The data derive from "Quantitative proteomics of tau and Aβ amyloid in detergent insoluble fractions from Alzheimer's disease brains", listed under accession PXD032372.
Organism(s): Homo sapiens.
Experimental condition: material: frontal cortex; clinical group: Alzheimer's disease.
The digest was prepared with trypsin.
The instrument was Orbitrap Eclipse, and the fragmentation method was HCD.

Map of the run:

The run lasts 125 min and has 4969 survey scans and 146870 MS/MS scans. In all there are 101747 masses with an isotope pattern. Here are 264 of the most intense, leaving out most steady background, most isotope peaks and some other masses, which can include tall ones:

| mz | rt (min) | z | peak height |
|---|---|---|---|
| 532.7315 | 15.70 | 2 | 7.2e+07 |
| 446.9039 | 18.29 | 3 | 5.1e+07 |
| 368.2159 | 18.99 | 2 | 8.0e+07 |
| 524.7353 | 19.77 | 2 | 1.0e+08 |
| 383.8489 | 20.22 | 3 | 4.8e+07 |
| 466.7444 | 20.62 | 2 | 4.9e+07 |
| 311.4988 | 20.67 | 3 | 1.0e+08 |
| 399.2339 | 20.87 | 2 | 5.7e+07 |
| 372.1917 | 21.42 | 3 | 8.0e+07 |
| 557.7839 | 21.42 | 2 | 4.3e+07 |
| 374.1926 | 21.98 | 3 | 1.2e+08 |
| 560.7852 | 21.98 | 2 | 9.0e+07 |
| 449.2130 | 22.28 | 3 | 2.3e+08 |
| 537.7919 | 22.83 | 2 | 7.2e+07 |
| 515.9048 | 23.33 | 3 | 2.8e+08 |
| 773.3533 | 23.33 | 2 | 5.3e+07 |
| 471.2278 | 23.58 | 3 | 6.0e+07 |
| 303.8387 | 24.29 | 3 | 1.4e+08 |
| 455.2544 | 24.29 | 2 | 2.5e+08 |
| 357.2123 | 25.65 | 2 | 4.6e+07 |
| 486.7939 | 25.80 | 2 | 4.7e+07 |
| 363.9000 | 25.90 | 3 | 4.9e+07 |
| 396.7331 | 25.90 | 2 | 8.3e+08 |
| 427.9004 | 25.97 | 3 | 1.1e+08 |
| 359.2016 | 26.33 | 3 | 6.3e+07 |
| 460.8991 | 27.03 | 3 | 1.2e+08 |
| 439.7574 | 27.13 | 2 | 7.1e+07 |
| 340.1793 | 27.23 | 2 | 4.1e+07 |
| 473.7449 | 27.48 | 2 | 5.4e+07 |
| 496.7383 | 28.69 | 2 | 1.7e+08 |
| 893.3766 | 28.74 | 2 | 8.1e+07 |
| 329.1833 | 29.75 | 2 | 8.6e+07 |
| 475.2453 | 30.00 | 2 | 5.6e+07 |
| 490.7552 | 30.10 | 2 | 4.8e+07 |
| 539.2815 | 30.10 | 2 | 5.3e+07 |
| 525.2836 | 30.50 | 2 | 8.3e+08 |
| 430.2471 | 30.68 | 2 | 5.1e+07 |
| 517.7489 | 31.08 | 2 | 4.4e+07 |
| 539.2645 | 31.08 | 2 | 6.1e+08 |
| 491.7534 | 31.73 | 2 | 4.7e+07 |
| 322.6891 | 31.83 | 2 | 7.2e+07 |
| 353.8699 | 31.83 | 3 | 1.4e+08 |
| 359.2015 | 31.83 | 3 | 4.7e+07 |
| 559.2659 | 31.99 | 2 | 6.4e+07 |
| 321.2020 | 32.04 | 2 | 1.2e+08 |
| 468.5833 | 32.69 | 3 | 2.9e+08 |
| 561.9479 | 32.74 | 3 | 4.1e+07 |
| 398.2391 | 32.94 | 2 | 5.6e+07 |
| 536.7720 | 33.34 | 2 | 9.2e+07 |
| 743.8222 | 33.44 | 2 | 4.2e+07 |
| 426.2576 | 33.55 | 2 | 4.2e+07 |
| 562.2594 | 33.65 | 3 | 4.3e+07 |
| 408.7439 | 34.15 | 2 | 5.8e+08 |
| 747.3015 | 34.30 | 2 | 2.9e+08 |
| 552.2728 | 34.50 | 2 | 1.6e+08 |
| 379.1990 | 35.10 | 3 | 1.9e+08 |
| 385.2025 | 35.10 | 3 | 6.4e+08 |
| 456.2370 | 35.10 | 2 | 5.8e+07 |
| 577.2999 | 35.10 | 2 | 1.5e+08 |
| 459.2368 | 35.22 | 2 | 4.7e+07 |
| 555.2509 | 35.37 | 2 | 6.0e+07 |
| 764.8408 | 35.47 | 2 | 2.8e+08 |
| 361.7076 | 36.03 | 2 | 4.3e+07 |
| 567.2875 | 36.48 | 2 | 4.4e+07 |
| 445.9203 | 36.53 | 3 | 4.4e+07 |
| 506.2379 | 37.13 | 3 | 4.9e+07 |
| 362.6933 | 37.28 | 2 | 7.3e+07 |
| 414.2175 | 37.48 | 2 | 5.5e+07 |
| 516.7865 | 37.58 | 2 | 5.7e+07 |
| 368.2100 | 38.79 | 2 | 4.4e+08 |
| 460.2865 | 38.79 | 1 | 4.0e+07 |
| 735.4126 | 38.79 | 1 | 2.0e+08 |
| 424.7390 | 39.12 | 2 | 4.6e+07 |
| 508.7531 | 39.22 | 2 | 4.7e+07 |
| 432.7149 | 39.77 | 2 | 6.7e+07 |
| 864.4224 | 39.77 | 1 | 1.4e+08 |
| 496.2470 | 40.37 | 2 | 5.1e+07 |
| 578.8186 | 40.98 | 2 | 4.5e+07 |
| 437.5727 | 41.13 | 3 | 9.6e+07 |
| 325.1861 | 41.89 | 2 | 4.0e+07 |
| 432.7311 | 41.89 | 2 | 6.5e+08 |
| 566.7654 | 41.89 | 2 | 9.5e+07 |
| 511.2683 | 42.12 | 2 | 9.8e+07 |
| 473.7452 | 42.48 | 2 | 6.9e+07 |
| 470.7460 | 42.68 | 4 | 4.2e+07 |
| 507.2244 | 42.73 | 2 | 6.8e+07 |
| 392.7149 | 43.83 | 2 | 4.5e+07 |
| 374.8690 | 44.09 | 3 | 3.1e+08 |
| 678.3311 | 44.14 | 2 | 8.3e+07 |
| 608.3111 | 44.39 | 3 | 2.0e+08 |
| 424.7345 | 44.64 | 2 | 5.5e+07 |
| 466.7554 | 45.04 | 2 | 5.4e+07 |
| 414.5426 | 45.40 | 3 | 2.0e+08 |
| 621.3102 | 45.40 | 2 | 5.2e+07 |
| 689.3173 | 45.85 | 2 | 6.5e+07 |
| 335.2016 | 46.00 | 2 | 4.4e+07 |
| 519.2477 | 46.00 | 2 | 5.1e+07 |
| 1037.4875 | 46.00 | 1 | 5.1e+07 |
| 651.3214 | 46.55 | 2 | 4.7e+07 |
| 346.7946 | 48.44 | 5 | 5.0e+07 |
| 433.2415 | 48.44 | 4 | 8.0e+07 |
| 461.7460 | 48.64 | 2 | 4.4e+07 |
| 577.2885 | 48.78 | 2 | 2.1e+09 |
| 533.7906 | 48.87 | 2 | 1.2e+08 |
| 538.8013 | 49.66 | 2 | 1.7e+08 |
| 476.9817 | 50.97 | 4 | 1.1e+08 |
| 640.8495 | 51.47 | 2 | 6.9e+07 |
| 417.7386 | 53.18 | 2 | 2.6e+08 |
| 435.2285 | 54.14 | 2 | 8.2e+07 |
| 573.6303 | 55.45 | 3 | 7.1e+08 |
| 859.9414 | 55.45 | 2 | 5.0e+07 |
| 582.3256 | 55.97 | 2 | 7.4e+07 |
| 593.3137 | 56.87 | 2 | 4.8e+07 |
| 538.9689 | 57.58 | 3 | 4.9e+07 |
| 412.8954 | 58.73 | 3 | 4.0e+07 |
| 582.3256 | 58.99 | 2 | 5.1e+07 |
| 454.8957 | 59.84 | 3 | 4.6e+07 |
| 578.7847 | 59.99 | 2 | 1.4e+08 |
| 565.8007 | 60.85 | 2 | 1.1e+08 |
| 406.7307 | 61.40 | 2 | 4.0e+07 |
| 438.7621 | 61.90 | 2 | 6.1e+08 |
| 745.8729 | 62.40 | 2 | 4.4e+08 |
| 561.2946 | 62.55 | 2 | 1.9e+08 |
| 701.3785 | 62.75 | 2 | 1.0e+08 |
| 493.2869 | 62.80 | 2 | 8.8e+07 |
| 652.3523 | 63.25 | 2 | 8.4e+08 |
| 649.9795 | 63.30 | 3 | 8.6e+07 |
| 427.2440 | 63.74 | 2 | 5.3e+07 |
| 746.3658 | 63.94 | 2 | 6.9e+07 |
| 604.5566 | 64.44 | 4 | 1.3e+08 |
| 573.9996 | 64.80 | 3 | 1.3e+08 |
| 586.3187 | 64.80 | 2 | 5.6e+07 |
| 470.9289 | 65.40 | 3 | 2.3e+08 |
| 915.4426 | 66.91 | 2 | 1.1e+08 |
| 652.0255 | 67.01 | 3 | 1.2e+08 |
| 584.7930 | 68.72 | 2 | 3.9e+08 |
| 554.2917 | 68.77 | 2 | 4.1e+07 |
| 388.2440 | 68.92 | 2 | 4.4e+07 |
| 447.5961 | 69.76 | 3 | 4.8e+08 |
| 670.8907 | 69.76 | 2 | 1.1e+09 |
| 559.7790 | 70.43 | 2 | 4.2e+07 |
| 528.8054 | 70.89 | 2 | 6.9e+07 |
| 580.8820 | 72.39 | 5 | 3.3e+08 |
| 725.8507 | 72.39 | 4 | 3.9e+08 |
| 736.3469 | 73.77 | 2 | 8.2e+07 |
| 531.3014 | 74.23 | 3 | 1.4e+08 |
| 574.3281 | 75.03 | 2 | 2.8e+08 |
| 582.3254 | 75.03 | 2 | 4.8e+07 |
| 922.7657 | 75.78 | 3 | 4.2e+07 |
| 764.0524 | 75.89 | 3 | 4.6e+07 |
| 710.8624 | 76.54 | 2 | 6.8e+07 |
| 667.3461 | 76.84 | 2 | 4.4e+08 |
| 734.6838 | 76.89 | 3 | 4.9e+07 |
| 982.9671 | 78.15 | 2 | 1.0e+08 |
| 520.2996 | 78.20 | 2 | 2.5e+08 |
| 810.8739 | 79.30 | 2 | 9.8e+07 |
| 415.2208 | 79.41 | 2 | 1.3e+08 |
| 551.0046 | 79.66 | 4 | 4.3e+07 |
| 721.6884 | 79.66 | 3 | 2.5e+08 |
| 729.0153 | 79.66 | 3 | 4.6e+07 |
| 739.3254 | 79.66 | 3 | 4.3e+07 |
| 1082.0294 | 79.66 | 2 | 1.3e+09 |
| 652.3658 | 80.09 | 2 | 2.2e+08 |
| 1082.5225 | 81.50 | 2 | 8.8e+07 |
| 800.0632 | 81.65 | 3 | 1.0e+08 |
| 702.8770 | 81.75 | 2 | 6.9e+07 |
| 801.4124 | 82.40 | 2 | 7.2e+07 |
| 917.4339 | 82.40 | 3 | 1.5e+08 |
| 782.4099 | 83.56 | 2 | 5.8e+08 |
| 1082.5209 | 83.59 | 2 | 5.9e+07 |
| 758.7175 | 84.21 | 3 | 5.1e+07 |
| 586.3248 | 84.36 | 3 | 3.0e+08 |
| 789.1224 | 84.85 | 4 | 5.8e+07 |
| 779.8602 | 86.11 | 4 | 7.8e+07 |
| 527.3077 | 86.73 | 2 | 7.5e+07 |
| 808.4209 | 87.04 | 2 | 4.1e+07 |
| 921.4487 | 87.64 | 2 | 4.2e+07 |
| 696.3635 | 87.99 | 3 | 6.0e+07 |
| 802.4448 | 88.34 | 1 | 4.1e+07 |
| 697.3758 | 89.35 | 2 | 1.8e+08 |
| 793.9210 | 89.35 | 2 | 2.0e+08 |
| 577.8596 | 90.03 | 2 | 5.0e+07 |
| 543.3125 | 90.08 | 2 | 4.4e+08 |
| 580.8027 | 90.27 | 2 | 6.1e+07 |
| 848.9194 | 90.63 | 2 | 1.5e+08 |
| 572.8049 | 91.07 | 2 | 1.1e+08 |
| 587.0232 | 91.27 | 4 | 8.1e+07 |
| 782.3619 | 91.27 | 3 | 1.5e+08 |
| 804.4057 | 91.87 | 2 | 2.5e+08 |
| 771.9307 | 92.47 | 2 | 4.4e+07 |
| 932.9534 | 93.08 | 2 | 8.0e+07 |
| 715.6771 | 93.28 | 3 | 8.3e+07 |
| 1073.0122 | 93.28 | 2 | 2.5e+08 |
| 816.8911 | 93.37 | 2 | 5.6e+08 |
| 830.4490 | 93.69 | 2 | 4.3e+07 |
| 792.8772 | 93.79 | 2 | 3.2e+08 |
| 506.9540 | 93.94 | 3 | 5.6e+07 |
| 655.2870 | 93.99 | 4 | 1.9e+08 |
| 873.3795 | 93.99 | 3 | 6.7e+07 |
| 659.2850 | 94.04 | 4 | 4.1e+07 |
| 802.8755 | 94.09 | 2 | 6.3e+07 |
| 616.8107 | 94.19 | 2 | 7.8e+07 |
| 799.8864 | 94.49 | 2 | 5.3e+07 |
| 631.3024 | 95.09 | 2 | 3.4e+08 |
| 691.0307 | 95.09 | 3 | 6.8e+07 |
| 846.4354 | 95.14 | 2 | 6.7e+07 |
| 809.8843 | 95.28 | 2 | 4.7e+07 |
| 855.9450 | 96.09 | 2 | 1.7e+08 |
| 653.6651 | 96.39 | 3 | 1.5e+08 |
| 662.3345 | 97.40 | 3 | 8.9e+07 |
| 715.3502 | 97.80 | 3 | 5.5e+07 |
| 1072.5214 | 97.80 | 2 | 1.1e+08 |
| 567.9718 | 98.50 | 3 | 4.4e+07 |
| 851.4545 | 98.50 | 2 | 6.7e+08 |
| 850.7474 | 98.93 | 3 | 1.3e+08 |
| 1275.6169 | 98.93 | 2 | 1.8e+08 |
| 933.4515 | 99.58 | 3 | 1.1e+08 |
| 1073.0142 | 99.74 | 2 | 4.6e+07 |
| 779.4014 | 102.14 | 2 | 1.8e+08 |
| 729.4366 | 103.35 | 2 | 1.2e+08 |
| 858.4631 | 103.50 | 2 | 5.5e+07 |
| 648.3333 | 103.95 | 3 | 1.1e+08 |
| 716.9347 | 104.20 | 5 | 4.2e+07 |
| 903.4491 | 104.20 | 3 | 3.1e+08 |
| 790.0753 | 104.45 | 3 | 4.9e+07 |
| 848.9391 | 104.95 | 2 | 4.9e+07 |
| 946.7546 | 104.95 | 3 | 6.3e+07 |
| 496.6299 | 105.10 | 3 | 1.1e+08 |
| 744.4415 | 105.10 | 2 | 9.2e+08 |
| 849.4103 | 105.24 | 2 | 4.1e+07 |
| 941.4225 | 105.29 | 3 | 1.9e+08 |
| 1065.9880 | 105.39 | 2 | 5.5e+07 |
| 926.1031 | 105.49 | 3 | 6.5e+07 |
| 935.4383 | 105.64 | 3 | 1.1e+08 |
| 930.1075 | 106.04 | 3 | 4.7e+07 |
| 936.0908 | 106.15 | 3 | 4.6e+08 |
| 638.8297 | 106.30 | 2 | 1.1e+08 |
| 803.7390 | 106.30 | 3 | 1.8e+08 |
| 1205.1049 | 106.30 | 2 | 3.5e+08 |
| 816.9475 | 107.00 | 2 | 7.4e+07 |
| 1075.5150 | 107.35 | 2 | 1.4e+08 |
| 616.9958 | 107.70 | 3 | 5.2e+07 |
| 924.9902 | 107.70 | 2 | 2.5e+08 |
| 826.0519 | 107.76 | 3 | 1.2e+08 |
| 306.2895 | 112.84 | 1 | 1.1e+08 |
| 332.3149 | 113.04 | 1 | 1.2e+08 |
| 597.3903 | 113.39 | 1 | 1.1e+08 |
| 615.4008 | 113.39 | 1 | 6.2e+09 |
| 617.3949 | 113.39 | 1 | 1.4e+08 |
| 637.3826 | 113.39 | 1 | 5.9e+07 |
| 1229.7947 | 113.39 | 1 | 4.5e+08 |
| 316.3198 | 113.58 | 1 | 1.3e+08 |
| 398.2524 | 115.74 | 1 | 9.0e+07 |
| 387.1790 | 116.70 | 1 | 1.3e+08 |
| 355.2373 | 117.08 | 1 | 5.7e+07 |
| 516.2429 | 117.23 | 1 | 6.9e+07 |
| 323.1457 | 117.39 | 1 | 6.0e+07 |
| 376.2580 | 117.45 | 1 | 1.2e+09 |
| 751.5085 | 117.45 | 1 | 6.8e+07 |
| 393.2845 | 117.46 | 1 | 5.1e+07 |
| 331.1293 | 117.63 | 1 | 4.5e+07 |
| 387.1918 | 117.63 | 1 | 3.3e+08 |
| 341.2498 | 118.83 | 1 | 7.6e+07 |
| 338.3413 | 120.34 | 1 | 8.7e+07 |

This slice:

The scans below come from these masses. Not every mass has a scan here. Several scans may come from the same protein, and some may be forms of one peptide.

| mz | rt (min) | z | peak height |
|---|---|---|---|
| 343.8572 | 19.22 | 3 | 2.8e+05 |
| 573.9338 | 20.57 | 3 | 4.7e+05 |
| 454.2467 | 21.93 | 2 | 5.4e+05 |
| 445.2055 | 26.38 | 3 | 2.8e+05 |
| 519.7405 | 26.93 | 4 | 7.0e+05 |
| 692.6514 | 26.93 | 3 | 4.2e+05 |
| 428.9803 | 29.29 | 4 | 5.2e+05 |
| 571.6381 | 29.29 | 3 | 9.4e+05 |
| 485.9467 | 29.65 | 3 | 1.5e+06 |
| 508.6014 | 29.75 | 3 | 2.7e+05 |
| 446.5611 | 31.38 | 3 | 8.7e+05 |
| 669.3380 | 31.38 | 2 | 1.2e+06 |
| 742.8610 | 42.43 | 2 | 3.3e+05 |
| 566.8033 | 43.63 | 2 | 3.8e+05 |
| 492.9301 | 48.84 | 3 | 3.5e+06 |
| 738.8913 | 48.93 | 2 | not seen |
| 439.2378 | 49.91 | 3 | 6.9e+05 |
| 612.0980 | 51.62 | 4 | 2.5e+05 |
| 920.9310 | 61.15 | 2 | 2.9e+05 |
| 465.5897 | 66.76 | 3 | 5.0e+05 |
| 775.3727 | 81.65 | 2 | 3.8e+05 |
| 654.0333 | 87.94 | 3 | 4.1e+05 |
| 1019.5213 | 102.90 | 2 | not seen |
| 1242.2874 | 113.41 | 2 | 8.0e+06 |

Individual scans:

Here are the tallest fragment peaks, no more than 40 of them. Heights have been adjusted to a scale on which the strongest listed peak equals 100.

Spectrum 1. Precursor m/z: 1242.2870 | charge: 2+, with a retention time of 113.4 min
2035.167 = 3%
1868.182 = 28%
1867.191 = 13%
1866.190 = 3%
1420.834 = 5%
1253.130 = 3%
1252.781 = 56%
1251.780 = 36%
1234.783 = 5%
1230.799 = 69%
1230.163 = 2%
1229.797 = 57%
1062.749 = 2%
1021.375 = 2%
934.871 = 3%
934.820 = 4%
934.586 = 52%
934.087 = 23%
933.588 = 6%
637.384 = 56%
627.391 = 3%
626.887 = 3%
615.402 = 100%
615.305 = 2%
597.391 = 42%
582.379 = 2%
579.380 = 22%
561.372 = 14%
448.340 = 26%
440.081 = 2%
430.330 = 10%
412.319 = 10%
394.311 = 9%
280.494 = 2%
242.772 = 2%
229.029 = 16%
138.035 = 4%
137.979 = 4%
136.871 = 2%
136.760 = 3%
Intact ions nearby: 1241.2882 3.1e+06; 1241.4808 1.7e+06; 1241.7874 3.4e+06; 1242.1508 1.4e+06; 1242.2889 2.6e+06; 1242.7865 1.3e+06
Fragment ions: no ion series assigned
Peptide: unidentified

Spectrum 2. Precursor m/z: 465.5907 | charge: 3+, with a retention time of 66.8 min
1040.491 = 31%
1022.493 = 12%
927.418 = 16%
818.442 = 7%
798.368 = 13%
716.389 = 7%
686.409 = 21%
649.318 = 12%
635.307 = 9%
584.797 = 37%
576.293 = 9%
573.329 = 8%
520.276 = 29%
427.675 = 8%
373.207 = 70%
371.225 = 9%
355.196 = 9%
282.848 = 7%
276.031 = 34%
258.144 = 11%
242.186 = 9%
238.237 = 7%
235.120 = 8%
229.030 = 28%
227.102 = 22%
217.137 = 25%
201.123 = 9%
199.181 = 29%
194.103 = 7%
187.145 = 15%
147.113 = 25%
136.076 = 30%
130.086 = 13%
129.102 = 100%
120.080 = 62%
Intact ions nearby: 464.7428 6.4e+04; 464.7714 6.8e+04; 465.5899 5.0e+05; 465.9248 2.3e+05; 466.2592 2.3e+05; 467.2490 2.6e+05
Fragment ions: {"y1 +K": 147.113, "y3 +PE": 373.207, "y4 +F": 520.276, "y5 +D": 635.307, "y6 +Y": 798.368, "y8 +LE": 1040.491, "y9 2+ +K": 584.797, "y1-H2O": 129.102, "y1-NH3": 130.086, "y2-H2O": 258.144, "y3-H2O": 355.196, "a2": 199.181, "int PE": 227.102, "int IK": 242.186, "imm. F": 120.080, "imm. Y": 136.076}
Peptide: IIKLEYDFPEK (confidence 0.99)
Source protein: 3-phosphoinositide-dependent protein kinase 1 (PDPK1, O15530) (or a close relative)

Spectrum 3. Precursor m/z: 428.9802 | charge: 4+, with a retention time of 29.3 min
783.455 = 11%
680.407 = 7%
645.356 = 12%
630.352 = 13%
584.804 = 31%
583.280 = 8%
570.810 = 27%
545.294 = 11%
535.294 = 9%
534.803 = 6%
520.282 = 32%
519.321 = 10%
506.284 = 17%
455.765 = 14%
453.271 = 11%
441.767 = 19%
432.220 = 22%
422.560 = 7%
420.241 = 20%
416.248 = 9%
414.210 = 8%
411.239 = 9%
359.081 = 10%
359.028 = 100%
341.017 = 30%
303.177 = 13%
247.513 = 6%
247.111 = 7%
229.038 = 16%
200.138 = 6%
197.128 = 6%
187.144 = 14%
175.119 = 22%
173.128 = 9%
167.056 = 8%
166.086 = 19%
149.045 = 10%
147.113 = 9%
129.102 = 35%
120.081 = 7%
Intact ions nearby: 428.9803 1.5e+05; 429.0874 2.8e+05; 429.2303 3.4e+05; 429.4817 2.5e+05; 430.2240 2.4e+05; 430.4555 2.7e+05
Fragment ions: {"y1 +R": 175.119, "y2 +Q": 303.177, "y3 +E": 432.220, "y4 +L": 545.294, "b7 2+": 420.241, "b8 2+ +A": 455.765, "b9 2+ +E": 520.282, "b10 2+ +E": 584.804, "y3-H2O": 414.210, "b7-H2O 2+": 411.239}
Peptide: RLSQRPTAEELEQR (confidence 0.99)
Source protein: Phosphatase and actin regulator 1 (PHACTR1, Q9C0D0)

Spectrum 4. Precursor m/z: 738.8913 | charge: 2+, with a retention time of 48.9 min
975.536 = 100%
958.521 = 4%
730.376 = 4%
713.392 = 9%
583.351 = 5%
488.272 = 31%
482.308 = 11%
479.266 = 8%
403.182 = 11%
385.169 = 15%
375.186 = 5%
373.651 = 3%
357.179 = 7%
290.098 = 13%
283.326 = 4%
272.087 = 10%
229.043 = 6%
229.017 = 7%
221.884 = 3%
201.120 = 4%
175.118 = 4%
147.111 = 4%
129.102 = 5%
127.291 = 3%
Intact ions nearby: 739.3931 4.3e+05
Fragment ions: {"y1 +R": 175.118, "y4 +PPI": 482.308, "y5 +T": 583.351, "y9": 975.536, "y9 2+": 488.272, "b3 +SDS": 290.098, "b4 +L": 403.182, "y9-H2O 2+": 479.266, "b3-H2O": 272.087, "b4-H2O": 385.169, "a4": 375.186, "p-NH3 2+": 730.376}
Peptide: SDSLVPGTHTPPIR (confidence 0.90)
Source protein: Phosphatase and actin regulator 1 (PHACTR1, Q9C0D0)

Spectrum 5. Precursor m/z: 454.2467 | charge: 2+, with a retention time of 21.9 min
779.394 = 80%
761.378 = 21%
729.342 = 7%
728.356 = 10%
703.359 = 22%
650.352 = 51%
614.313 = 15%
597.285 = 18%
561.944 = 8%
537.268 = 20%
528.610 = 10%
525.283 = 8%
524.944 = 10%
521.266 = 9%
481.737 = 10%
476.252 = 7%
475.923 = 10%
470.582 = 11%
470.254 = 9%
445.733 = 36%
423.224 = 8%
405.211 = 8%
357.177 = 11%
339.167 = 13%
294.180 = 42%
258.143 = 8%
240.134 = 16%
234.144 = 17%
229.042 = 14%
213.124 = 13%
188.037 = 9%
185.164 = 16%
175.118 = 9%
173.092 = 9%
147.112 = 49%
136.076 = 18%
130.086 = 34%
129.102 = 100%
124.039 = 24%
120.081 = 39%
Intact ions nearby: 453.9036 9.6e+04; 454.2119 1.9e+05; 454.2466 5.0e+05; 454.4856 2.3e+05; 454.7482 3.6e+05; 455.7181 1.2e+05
Fragment ions: {"y1 +K": 147.112, "y2 +F": 294.180, "y3 +E": 423.224, "y4 +N": 537.268, "y5 +L": 650.352, "y6 +E": 779.394, "b2 +KE": 258.143, "b5 +LNE": 614.313, "b6 +F": 761.378, "y1-H2O": 129.102, "y1-NH3": 130.086, "y3-H2O": 405.211, "b2-H2O": 240.134, "b5-NH3": 597.285, "p-NH3 2+": 445.733, "int ELN-H2O": 339.167, "int ELN": 357.177, "imm. F": 120.081}
Peptide: KELNEFK (confidence 0.99)
Source protein: Phosphatase and actin regulator 1 (PHACTR1, Q9C0D0) (or a close relative)

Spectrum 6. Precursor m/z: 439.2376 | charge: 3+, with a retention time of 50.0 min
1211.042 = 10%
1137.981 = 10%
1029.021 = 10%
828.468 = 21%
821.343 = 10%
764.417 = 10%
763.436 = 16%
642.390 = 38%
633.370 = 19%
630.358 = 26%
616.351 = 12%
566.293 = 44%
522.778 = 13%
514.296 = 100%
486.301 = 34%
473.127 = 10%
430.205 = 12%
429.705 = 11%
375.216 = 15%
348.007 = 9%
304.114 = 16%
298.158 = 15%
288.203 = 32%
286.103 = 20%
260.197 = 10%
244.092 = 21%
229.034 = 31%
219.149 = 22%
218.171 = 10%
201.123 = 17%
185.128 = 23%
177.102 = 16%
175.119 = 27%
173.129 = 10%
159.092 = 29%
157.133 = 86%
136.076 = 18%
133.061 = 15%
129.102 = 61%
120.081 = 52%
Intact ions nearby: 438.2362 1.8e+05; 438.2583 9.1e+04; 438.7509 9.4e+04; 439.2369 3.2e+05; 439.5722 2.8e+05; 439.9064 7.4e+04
Fragment ions: {"y1 +R": 175.119, "y2 +I": 288.203, "y4 +PE": 514.296, "y5 +K": 642.390, "y6 +W": 828.468, "y8 2+ +SE": 522.778, "y9 2+ +S": 566.293, "b2 +AL": 185.128, "a2": 157.133, "int LS-CO": 173.129, "int LS": 201.123, "int SSE-H2O": 286.103, "int SSE": 304.114, "imm. W": 159.092}
Peptide: ALSSEWKPEIR (confidence 0.99)
Source protein: Neural cell adhesion molecule 1 (NCAM1, P13591)

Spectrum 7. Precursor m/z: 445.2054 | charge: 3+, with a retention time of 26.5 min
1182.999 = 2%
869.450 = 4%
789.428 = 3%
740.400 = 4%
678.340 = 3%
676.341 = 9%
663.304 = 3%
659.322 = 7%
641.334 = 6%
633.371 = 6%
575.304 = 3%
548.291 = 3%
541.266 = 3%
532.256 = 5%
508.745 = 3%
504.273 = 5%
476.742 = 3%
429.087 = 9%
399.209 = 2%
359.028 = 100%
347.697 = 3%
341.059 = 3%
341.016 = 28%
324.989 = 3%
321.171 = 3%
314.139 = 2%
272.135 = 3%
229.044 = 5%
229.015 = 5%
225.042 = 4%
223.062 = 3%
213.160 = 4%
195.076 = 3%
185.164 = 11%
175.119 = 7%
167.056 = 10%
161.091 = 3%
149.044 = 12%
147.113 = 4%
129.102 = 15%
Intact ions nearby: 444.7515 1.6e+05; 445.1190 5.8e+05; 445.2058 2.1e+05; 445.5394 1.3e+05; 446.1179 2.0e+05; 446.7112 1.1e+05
Fragment ions: {"y1 +R": 175.119, "y4 +ELS": 504.273, "y5 +H": 641.334, "y5 2+": 321.171, "y6 +V": 740.400, "y7 +E": 869.450, "y8 2+ +M[+15.9949]": 508.745, "y8-CH4SO 2+": 476.742, "a2": 161.091}
Peptide: STEM[+15.9949]EVHELSR (confidence 0.90)
Source protein: Phosphatase and actin regulator 1 (PHACTR1, Q9C0D0)

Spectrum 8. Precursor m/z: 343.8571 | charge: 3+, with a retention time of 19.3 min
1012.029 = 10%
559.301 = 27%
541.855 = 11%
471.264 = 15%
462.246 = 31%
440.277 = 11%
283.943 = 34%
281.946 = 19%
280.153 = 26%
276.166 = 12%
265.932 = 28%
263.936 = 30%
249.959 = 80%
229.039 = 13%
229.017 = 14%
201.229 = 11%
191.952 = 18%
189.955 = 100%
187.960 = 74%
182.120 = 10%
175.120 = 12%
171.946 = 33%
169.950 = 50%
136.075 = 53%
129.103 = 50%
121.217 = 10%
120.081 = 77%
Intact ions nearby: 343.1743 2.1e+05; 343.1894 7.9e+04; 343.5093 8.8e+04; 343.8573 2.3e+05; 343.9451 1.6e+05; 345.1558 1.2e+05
Fragment ions: {"y1 +R": 175.120, "y2 +T": 276.166, "y3 +W": 462.246, "y4 +P": 559.301, "y4 2+": 280.153, "b4": 471.264}
Peptide: RADKPWTR (confidence 0.90)
Source protein: Phosphatase and actin regulator 1 (PHACTR1, Q9C0D0) (or a close relative)

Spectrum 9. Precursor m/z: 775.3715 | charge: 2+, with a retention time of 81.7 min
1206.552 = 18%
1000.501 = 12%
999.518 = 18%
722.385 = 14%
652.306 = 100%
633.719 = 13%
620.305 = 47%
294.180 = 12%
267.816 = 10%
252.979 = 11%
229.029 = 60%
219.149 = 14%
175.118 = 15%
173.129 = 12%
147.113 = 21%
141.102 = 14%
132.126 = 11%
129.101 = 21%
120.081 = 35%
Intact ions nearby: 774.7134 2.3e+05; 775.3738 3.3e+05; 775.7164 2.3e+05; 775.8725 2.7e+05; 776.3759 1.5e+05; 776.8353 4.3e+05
Fragment ions: no ion series assigned
Peptide: no reliable match

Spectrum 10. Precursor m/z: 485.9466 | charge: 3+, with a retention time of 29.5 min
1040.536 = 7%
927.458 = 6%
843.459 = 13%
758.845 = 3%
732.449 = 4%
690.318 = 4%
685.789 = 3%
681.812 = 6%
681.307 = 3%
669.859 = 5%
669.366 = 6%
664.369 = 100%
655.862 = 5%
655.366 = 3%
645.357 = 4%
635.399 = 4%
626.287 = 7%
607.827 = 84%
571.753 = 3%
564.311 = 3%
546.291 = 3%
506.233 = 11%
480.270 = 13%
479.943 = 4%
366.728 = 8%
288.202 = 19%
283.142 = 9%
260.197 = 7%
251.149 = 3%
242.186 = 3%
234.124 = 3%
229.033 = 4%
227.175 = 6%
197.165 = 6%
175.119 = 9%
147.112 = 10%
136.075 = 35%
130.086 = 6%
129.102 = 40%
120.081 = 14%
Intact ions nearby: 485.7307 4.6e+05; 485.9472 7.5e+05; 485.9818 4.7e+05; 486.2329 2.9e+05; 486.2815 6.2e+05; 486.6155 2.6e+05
Fragment ions: {"y1 +R": 175.119, "y2 +L": 288.202, "y4 +EE": 546.291, "y5 +V": 645.357, "y7 +PT": 843.459, "y9 2+ +QR": 564.311, "y10 2+ +S": 607.827, "y11 2+ +L": 664.369, "b2 +KL": 242.186, "y11-H2O 2+": 655.366, "p-H2O 3+": 479.943, "p-NH3 3+": 480.270}
Peptide: KLSQRPTVEELR (confidence 0.99)
Source protein: Phosphatase and actin regulator 1 (PHACTR1, Q9C0D0)

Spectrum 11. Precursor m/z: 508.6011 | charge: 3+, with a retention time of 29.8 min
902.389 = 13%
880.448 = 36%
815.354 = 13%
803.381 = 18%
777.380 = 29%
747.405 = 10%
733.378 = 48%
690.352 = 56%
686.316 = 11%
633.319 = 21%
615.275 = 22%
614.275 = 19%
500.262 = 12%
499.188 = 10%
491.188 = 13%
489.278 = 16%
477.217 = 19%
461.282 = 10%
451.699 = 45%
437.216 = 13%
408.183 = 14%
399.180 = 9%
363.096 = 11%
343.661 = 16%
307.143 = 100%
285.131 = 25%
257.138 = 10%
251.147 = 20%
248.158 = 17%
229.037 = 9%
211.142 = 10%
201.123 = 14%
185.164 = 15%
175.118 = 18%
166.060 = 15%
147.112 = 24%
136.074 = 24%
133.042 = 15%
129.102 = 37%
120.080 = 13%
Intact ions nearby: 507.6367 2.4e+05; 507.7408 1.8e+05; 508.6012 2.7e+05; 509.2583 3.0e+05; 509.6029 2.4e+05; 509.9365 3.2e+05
Fragment ions: {"y1 +R": 175.118, "y4 +SNI": 489.278, "y6 +GS": 633.319, "y7 +G": 690.352, "y8 +S": 777.380, "b2 +IH": 251.147, "b4 +PL": 461.282, "b7 +SQA": 747.405}
Peptide: IHPLSQASGGSSNIR (confidence 0.99)
Source protein: Cyclin-dependent kinase-like 5 (CDKL5, O76039)

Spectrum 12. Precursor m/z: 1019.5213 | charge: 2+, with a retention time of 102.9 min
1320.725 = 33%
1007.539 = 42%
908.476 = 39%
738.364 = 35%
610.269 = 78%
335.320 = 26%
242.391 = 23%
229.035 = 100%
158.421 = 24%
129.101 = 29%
Fragment ions: {"y5": 610.269, "y6 +K": 738.364, "y8 +GL": 908.476, "y9 +V": 1007.539, "y12 +VTI": 1320.725}
Peptide: EASMEGIVTIVGLKPETTY (confidence 0.90)
Source protein: Neural cell adhesion molecule 1 (NCAM1, P13591)

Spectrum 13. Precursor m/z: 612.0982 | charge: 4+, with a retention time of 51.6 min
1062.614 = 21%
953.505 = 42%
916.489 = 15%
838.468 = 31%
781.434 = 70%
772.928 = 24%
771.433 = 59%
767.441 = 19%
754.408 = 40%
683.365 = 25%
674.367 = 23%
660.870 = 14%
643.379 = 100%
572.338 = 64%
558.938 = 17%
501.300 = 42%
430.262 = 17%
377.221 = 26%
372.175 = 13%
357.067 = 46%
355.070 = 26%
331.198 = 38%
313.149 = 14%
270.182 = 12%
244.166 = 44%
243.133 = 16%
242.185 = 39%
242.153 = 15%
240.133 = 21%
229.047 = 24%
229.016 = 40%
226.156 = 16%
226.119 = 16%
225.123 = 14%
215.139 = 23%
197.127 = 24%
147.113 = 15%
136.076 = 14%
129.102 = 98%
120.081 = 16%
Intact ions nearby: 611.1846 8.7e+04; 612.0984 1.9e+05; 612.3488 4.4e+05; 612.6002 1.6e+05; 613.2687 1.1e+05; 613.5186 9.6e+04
Fragment ions: {"y1 +K": 147.113, "y2 +P": 244.166, "y3 +S": 331.198, "y4 +V": 430.262, "y5 +A": 501.300, "y6 +A": 572.338, "y7 +A": 643.379, "y8 +Q": 771.433, "b2 +EL": 243.133, "b3 +E": 372.175, "b7": 838.468, "b12 2+": 683.365, "b14 2+ +PV": 781.434, "y1-H2O": 129.102, "y2-H2O": 226.156, "y5-H2O 2+": 242.153, "y8-NH3": 754.408, "y8-H2O 2+": 377.221, "y11-H2O": 1062.614, "b2-H2O": 225.123, "b12-H2O 2+": 674.367, "b14-NH3 2+": 772.928, "a2": 215.139, "int PV": 197.127, "int PQ": 226.119, "int PQS": 313.149}
Peptide: ELEKPIQSKPQSPVIQAAAVSPK (confidence 0.99)
Source protein: Brefeldin A-inhibited guanine nucleotide-exchange protein 2 (ARFGEF2, Q9Y6D5)

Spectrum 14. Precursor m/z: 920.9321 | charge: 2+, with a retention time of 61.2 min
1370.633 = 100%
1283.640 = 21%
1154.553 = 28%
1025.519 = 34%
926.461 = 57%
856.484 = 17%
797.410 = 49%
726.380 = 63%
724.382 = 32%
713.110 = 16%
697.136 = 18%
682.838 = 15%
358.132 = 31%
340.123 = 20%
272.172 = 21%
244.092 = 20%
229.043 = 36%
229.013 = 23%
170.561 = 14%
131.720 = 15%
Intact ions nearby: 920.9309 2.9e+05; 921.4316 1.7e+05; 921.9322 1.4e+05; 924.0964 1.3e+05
Fragment ions: {"y2 +PR": 272.172, "y6": 726.380, "y7 +A": 797.410, "y8 +E": 926.461, "y9 +V": 1025.519, "y10 +E": 1154.553, "y12 +SE": 1370.633, "b2 +EN": 244.092, "b3 +N": 358.132, "b3-H2O": 340.123}
Peptide: ENNISEEVEAPEVEPR (confidence 0.99)
Source protein: mRNA (2'-O-methyladenosine-N(6)-)-methyltransferase (PCIF1, Q9H4Z3)

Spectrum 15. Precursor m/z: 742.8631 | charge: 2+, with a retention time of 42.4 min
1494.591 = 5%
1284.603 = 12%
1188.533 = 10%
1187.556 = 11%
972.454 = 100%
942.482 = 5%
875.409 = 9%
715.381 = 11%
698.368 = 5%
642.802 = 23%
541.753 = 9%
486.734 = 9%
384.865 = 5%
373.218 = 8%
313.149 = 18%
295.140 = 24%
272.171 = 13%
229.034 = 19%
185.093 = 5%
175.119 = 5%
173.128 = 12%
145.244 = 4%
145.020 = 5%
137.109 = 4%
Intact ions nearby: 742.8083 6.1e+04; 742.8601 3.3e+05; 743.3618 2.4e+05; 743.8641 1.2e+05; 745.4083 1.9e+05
Fragment ions: {"y1 +R": 175.119, "y2 +P": 272.171, "y3 +T": 373.218, "y6 +NEV": 715.381, "y7 +C[+57.0215]": 875.409, "y8 +P": 972.454, "y8 2+": 486.734, "y10 +SQ": 1187.556, "y11 +P": 1284.603, "y11 2+": 642.802, "y9-H2O 2+": 541.753, "a2": 173.128, "int PS": 185.093, "int PSQ-H2O": 295.140, "int PSQ": 313.149}
Peptide: SLPSQPC[+57.0215]NEVTPR (confidence 0.99)
Source protein: Dual specificity protein phosphatase 3 (DUSP3, P51452)

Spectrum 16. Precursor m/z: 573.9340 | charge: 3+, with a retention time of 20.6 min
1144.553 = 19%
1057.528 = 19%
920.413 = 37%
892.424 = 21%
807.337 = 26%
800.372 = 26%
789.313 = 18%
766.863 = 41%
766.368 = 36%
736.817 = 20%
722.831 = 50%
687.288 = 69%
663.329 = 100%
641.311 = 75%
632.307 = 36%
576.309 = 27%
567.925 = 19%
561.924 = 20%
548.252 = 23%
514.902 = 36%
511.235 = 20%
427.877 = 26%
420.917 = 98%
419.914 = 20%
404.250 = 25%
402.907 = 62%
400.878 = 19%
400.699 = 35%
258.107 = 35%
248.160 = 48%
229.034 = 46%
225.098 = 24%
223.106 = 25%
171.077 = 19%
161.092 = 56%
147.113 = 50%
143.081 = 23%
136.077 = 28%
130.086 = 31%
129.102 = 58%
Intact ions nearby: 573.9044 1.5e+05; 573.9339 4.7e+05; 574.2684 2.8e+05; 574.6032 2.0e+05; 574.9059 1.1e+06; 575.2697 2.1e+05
Fragment ions: {"y1 +K": 147.113, "y2 +T": 248.160, "y4 +GV": 404.250, "y6 +GD": 576.309, "y7 +S": 663.329, "y8 2+ +H": 400.699, "y11 +SGL": 1057.528, "y12 +S": 1144.553, "y13 2+ +H": 641.311, "y14 2+ +Y": 722.831, "y15 2+ +S": 766.368, "b8": 807.337, "b9 +L": 920.413, "b14 2+": 687.288, "b15 2+ +V": 736.817, "y1-H2O": 129.102, "y1-NH3": 130.086, "y13-H2O 2+": 632.307, "b2-H2O": 171.077, "b3-H2O": 258.107, "b8-H2O": 789.313, "a2": 161.092, "p-H2O 3+": 567.925, "int HS": 225.098, "imm. Y": 136.077, "y15 2+ isotope": 766.863}
Peptide: STSYHSSGLHSGDGVTK (confidence 0.99)
Source protein: Phosphatase and actin regulator 1 (PHACTR1, Q9C0D0)

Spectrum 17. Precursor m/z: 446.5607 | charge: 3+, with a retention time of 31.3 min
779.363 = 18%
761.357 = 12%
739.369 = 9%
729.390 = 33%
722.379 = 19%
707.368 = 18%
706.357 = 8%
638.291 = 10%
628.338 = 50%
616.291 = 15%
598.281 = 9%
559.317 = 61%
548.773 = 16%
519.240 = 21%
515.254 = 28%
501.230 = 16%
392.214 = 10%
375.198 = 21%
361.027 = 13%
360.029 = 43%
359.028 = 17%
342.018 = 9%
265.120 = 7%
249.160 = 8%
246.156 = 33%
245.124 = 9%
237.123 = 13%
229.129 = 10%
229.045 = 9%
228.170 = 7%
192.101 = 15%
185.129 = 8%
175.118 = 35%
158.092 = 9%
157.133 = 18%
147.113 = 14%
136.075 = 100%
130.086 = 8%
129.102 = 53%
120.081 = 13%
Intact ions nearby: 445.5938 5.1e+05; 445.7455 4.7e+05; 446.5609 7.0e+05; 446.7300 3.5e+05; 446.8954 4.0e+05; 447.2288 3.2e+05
Fragment ions: {"y1 +R": 175.118, "y2 +A": 246.156, "y3 +E": 375.198, "y5 +LA": 559.317, "y6 +Y": 722.379, "b5": 519.240, "b6 +P": 616.291, "b7 +Y": 779.363, "y1-NH3": 158.092, "y2-NH3": 229.129, "b5-H2O": 501.230, "b6-H2O": 598.281, "int LA-CO": 157.133, "int LA": 185.129, "imm. Y": 136.075}
Peptide: SKSDTPYLAEAR (confidence 0.98)
Source protein: Phosphatase and actin regulator 1 (PHACTR1, Q9C0D0)

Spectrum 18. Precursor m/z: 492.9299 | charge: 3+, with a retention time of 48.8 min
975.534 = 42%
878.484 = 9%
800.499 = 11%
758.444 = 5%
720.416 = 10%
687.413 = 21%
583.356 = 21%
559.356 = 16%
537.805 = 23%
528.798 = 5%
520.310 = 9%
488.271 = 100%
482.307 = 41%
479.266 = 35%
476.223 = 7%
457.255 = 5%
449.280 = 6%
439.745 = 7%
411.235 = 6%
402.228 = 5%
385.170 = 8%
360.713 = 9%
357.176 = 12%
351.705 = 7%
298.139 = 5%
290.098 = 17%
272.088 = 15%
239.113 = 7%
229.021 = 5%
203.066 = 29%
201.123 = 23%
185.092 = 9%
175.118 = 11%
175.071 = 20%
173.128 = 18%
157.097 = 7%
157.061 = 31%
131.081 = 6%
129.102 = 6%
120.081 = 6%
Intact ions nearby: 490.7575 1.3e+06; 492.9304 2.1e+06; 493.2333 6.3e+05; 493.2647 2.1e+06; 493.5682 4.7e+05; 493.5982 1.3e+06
The same neutral mass as scan 4, in a different charge state and at about the same time. Recurring here: scan 4's b3, y1, y4, y5, y9 and y9 2+.
Fragment ions: {"y1 +R": 175.118, "y4 +PPI": 482.307, "y5 +T": 583.356, "y6 +H": 720.416, "y6 2+": 360.713, "y7 2+ +T": 411.235, "y8 +G": 878.484, "y8 2+": 439.745, "y9 +P": 975.534, "y9 2+": 488.271, "y10 2+ +V": 537.805, "b2 +SD": 203.066, "b3 +S": 290.098, "y6-H2O 2+": 351.705, "y7-H2O 2+": 402.228, "y9-H2O 2+": 479.266, "y10-H2O 2+": 528.798, "b3-H2O": 272.088, "b4-H2O": 385.170, "a2": 175.071, "int SL-CO": 173.128, "int SL": 201.123, "int TH": 239.113}
Peptide: SDSLVPGTHTPPIR (confidence 0.99)
Source protein: Phosphatase and actin regulator 1 (PHACTR1, Q9C0D0)

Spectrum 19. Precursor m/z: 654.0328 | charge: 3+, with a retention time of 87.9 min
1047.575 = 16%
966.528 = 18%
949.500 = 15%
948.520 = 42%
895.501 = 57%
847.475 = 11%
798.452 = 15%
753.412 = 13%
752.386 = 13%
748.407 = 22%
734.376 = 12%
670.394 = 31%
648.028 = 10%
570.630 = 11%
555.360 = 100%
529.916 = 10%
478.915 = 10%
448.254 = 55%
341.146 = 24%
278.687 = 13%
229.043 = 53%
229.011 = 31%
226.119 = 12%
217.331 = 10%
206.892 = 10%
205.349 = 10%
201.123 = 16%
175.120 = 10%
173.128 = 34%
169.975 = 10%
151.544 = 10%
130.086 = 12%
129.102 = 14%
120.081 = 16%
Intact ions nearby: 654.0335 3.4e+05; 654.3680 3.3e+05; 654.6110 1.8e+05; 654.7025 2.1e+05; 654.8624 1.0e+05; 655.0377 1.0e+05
Fragment ions: {"y1 +R": 175.120, "y5": 555.360, "y6 +D": 670.394, "y7 +Q": 798.452, "y8 +P": 895.501, "y8 2+": 448.254, "b2 +SI": 201.123, "b7": 752.386, "b9 +IT": 966.528, "b7-H2O": 734.376, "b8-H2O": 847.475, "b9-H2O": 948.520, "b10-H2O": 1047.575, "a2": 173.128, "p-H2O 3+": 648.028, "int PQ": 226.119, "int PQD": 341.146}
Peptide: SIVDLHSITVPQDPAVLR (confidence 0.90)
Source protein: Tryptophan--tRNA ligase, mitochondrial (WARS2, Q9UGM6)

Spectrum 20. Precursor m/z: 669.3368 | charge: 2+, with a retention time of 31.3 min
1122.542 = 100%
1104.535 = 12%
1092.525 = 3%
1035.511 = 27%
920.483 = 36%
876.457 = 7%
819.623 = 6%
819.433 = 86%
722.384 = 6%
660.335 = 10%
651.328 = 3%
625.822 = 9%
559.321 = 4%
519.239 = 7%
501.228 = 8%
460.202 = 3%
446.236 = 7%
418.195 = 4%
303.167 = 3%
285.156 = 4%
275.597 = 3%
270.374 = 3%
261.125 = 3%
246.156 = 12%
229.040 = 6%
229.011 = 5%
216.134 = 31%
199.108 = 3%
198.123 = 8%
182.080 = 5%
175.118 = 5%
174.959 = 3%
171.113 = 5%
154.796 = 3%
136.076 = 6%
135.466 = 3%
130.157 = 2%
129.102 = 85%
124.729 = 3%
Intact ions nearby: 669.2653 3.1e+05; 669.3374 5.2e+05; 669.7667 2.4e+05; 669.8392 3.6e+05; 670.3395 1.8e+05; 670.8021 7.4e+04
Same neutral mass as scan 17, in a different charge state and at about the same time. The peaks in common include that scan's b5, y1, y2, y5 and y6.
Fragment ions: {"y1 +R": 175.118, "y2 +A": 246.156, "y4 +AE": 446.236, "y5 +L": 559.321, "y6 +Y": 722.384, "y7 +P": 819.433, "y8 +T": 920.483, "y9 +D": 1035.511, "y10 +S": 1122.542, "y11 2+ +K": 625.822, "b2 +SK": 216.134, "b3 +S": 303.167, "b4 +D": 418.195, "b5 +T": 519.239, "b10": 1092.525, "y10-H2O": 1104.535, "b2-H2O": 198.123, "b2-NH3": 199.108, "b3-H2O": 285.156, "b5-H2O": 501.228, "p-H2O 2+": 660.335, "int PY": 261.125, "imm. Y": 136.076}
Peptide: SKSDTPYLAEAR (confidence 0.99)
Source protein: Phosphatase and actin regulator 1 (PHACTR1, Q9C0D0)

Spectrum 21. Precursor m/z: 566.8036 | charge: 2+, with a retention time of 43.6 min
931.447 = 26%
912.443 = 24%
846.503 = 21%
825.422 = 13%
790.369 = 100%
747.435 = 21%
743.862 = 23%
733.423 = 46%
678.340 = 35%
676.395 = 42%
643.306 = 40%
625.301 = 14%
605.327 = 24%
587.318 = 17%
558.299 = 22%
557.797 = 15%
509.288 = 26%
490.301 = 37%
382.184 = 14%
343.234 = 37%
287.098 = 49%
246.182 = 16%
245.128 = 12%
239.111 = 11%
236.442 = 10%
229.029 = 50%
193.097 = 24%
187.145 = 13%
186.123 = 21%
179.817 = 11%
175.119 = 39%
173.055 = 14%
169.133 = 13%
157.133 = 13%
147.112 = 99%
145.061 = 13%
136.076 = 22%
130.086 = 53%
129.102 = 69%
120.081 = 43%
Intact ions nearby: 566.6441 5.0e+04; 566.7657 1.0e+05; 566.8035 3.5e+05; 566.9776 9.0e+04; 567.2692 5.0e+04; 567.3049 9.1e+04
Fragment ions: {"y1 +K": 147.112, "y2 +V": 246.182, "y3 +P": 343.234, "y4 +F": 490.301, "y5 +D": 605.327, "y6 +K": 733.423, "y7 +L": 846.503, "y9 2+ +GN": 509.288, "b2 +DG": 173.055, "b3 +N": 287.098, "b6 +LKD": 643.306, "b7 +F": 790.369, "y1-H2O": 129.102, "y1-NH3": 130.086, "y5-H2O": 587.318, "a2": 145.061, "p-H2O 2+": 557.797, "int FP": 245.128, "imm. F": 120.081}
Peptide: DGNLKDFPVK (confidence 0.99)
Source protein: Protein-arginine deiminase type-2 (PADI2, Q9Y2J8)

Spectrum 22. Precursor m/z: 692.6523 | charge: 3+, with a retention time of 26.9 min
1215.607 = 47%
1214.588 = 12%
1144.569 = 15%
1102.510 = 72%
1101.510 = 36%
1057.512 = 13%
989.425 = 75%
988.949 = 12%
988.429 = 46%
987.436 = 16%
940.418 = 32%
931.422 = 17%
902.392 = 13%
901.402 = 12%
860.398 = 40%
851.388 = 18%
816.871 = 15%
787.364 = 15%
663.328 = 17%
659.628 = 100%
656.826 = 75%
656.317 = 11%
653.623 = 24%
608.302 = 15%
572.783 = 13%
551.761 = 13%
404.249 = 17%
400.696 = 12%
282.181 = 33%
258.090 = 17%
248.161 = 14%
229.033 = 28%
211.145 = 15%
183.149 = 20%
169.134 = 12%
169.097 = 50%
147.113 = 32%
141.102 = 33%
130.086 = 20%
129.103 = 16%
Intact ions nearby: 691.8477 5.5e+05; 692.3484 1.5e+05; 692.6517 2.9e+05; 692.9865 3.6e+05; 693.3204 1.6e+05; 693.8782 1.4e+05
Relative to scan 16, the neutral mass is about 356.15 Da heavier. Recurring here: scan 16's y1, y2, y4, y7, y8 2+, y11 and y12.
Fragment ions: {"y1 +K": 147.113, "y2 +T": 248.161, "y4 +GV": 404.249, "y7 +SGD": 663.328, "y8 2+ +H": 400.696, "y11 +SGL": 1057.512, "y12 +S": 1144.569, "y12 2+": 572.783, "y16 2+": 816.871, "y17 2+ +S": 860.398, "y18 2+ +C[+57.0215]": 940.418, "y19 2+ +P": 988.949, "y19 3+": 659.628, "y1-H2O": 129.103, "y1-NH3": 130.086, "y17-H2O 2+": 851.388, "y18-H2O 2+": 931.422, "a2": 169.134}
Peptide: VPC[+57.0215]STSYHSSGLHSGDGVTK (confidence 0.99)
Source protein: Phosphatase and actin regulator 1 (PHACTR1, Q9C0D0)

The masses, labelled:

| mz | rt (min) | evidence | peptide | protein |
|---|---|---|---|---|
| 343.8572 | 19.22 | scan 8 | RADKPWTR | PHACTR1 (or a close relative) |
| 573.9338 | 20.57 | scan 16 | STSYHSSGLHSGDGVTK | PHACTR1 |
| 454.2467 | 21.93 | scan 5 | KELNEFK | PHACTR1 (or a close relative) |
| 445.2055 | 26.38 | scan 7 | STEM[+15.9949]EVHELSR | PHACTR1 |
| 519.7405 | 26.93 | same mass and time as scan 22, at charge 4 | VPC[+57.0215]STSYHSSGLHSGDGVTK | PHACTR1 |
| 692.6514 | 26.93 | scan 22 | VPC[+57.0215]STSYHSSGLHSGDGVTK | PHACTR1 |
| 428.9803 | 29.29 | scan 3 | RLSQRPTAEELEQR | PHACTR1 |
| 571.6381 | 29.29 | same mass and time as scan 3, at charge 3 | RLSQRPTAEELEQR | PHACTR1 |
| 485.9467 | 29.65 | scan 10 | KLSQRPTVEELR | PHACTR1 |
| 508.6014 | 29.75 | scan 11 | IHPLSQASGGSSNIR | CDKL5 |
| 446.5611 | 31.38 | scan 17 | SKSDTPYLAEAR | PHACTR1 |
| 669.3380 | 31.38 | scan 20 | SKSDTPYLAEAR | PHACTR1 |
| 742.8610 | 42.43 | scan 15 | SLPSQPC[+57.0215]NEVTPR | DUSP3 |
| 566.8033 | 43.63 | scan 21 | DGNLKDFPVK | PADI2 |
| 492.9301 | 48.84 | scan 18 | SDSLVPGTHTPPIR | PHACTR1 |
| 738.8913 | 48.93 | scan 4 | SDSLVPGTHTPPIR | PHACTR1 |
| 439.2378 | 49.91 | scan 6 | ALSSEWKPEIR | NCAM1 |
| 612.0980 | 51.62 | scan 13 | ELEKPIQSKPQSPVIQAAAVSPK | ARFGEF2 |
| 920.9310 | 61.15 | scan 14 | ENNISEEVEAPEVEPR | PCIF1 |
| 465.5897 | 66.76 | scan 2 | IIKLEYDFPEK | PDPK1 (or a close relative) |
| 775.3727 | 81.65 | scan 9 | unknown | - |
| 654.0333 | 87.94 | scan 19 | SIVDLHSITVPQDPAVLR | WARS2 |
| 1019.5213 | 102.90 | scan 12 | EASMEGIVTIVGLKPETTY | NCAM1 |
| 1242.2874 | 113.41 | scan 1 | unknown | - |

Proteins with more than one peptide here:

- Scans 3, 4, 5, 7, 8, 10, 16, 17, 18, 20 and 22: 9 peptides of Phosphatase and actin regulator 1 (PHACTR1, Q9C0D0). These scans cover residues 65-76, 95-108, 334-353, 465-478, 503-514, 537-544 and 555-572 of its 580 residues. 2 of the peptides could also come from a close relative.
- Scans 6 and 12: 2 peptides of Neural cell adhesion molecule 1 (NCAM1, P13591). These scans cover residues 564-582 and 651-661 of its 858 residues.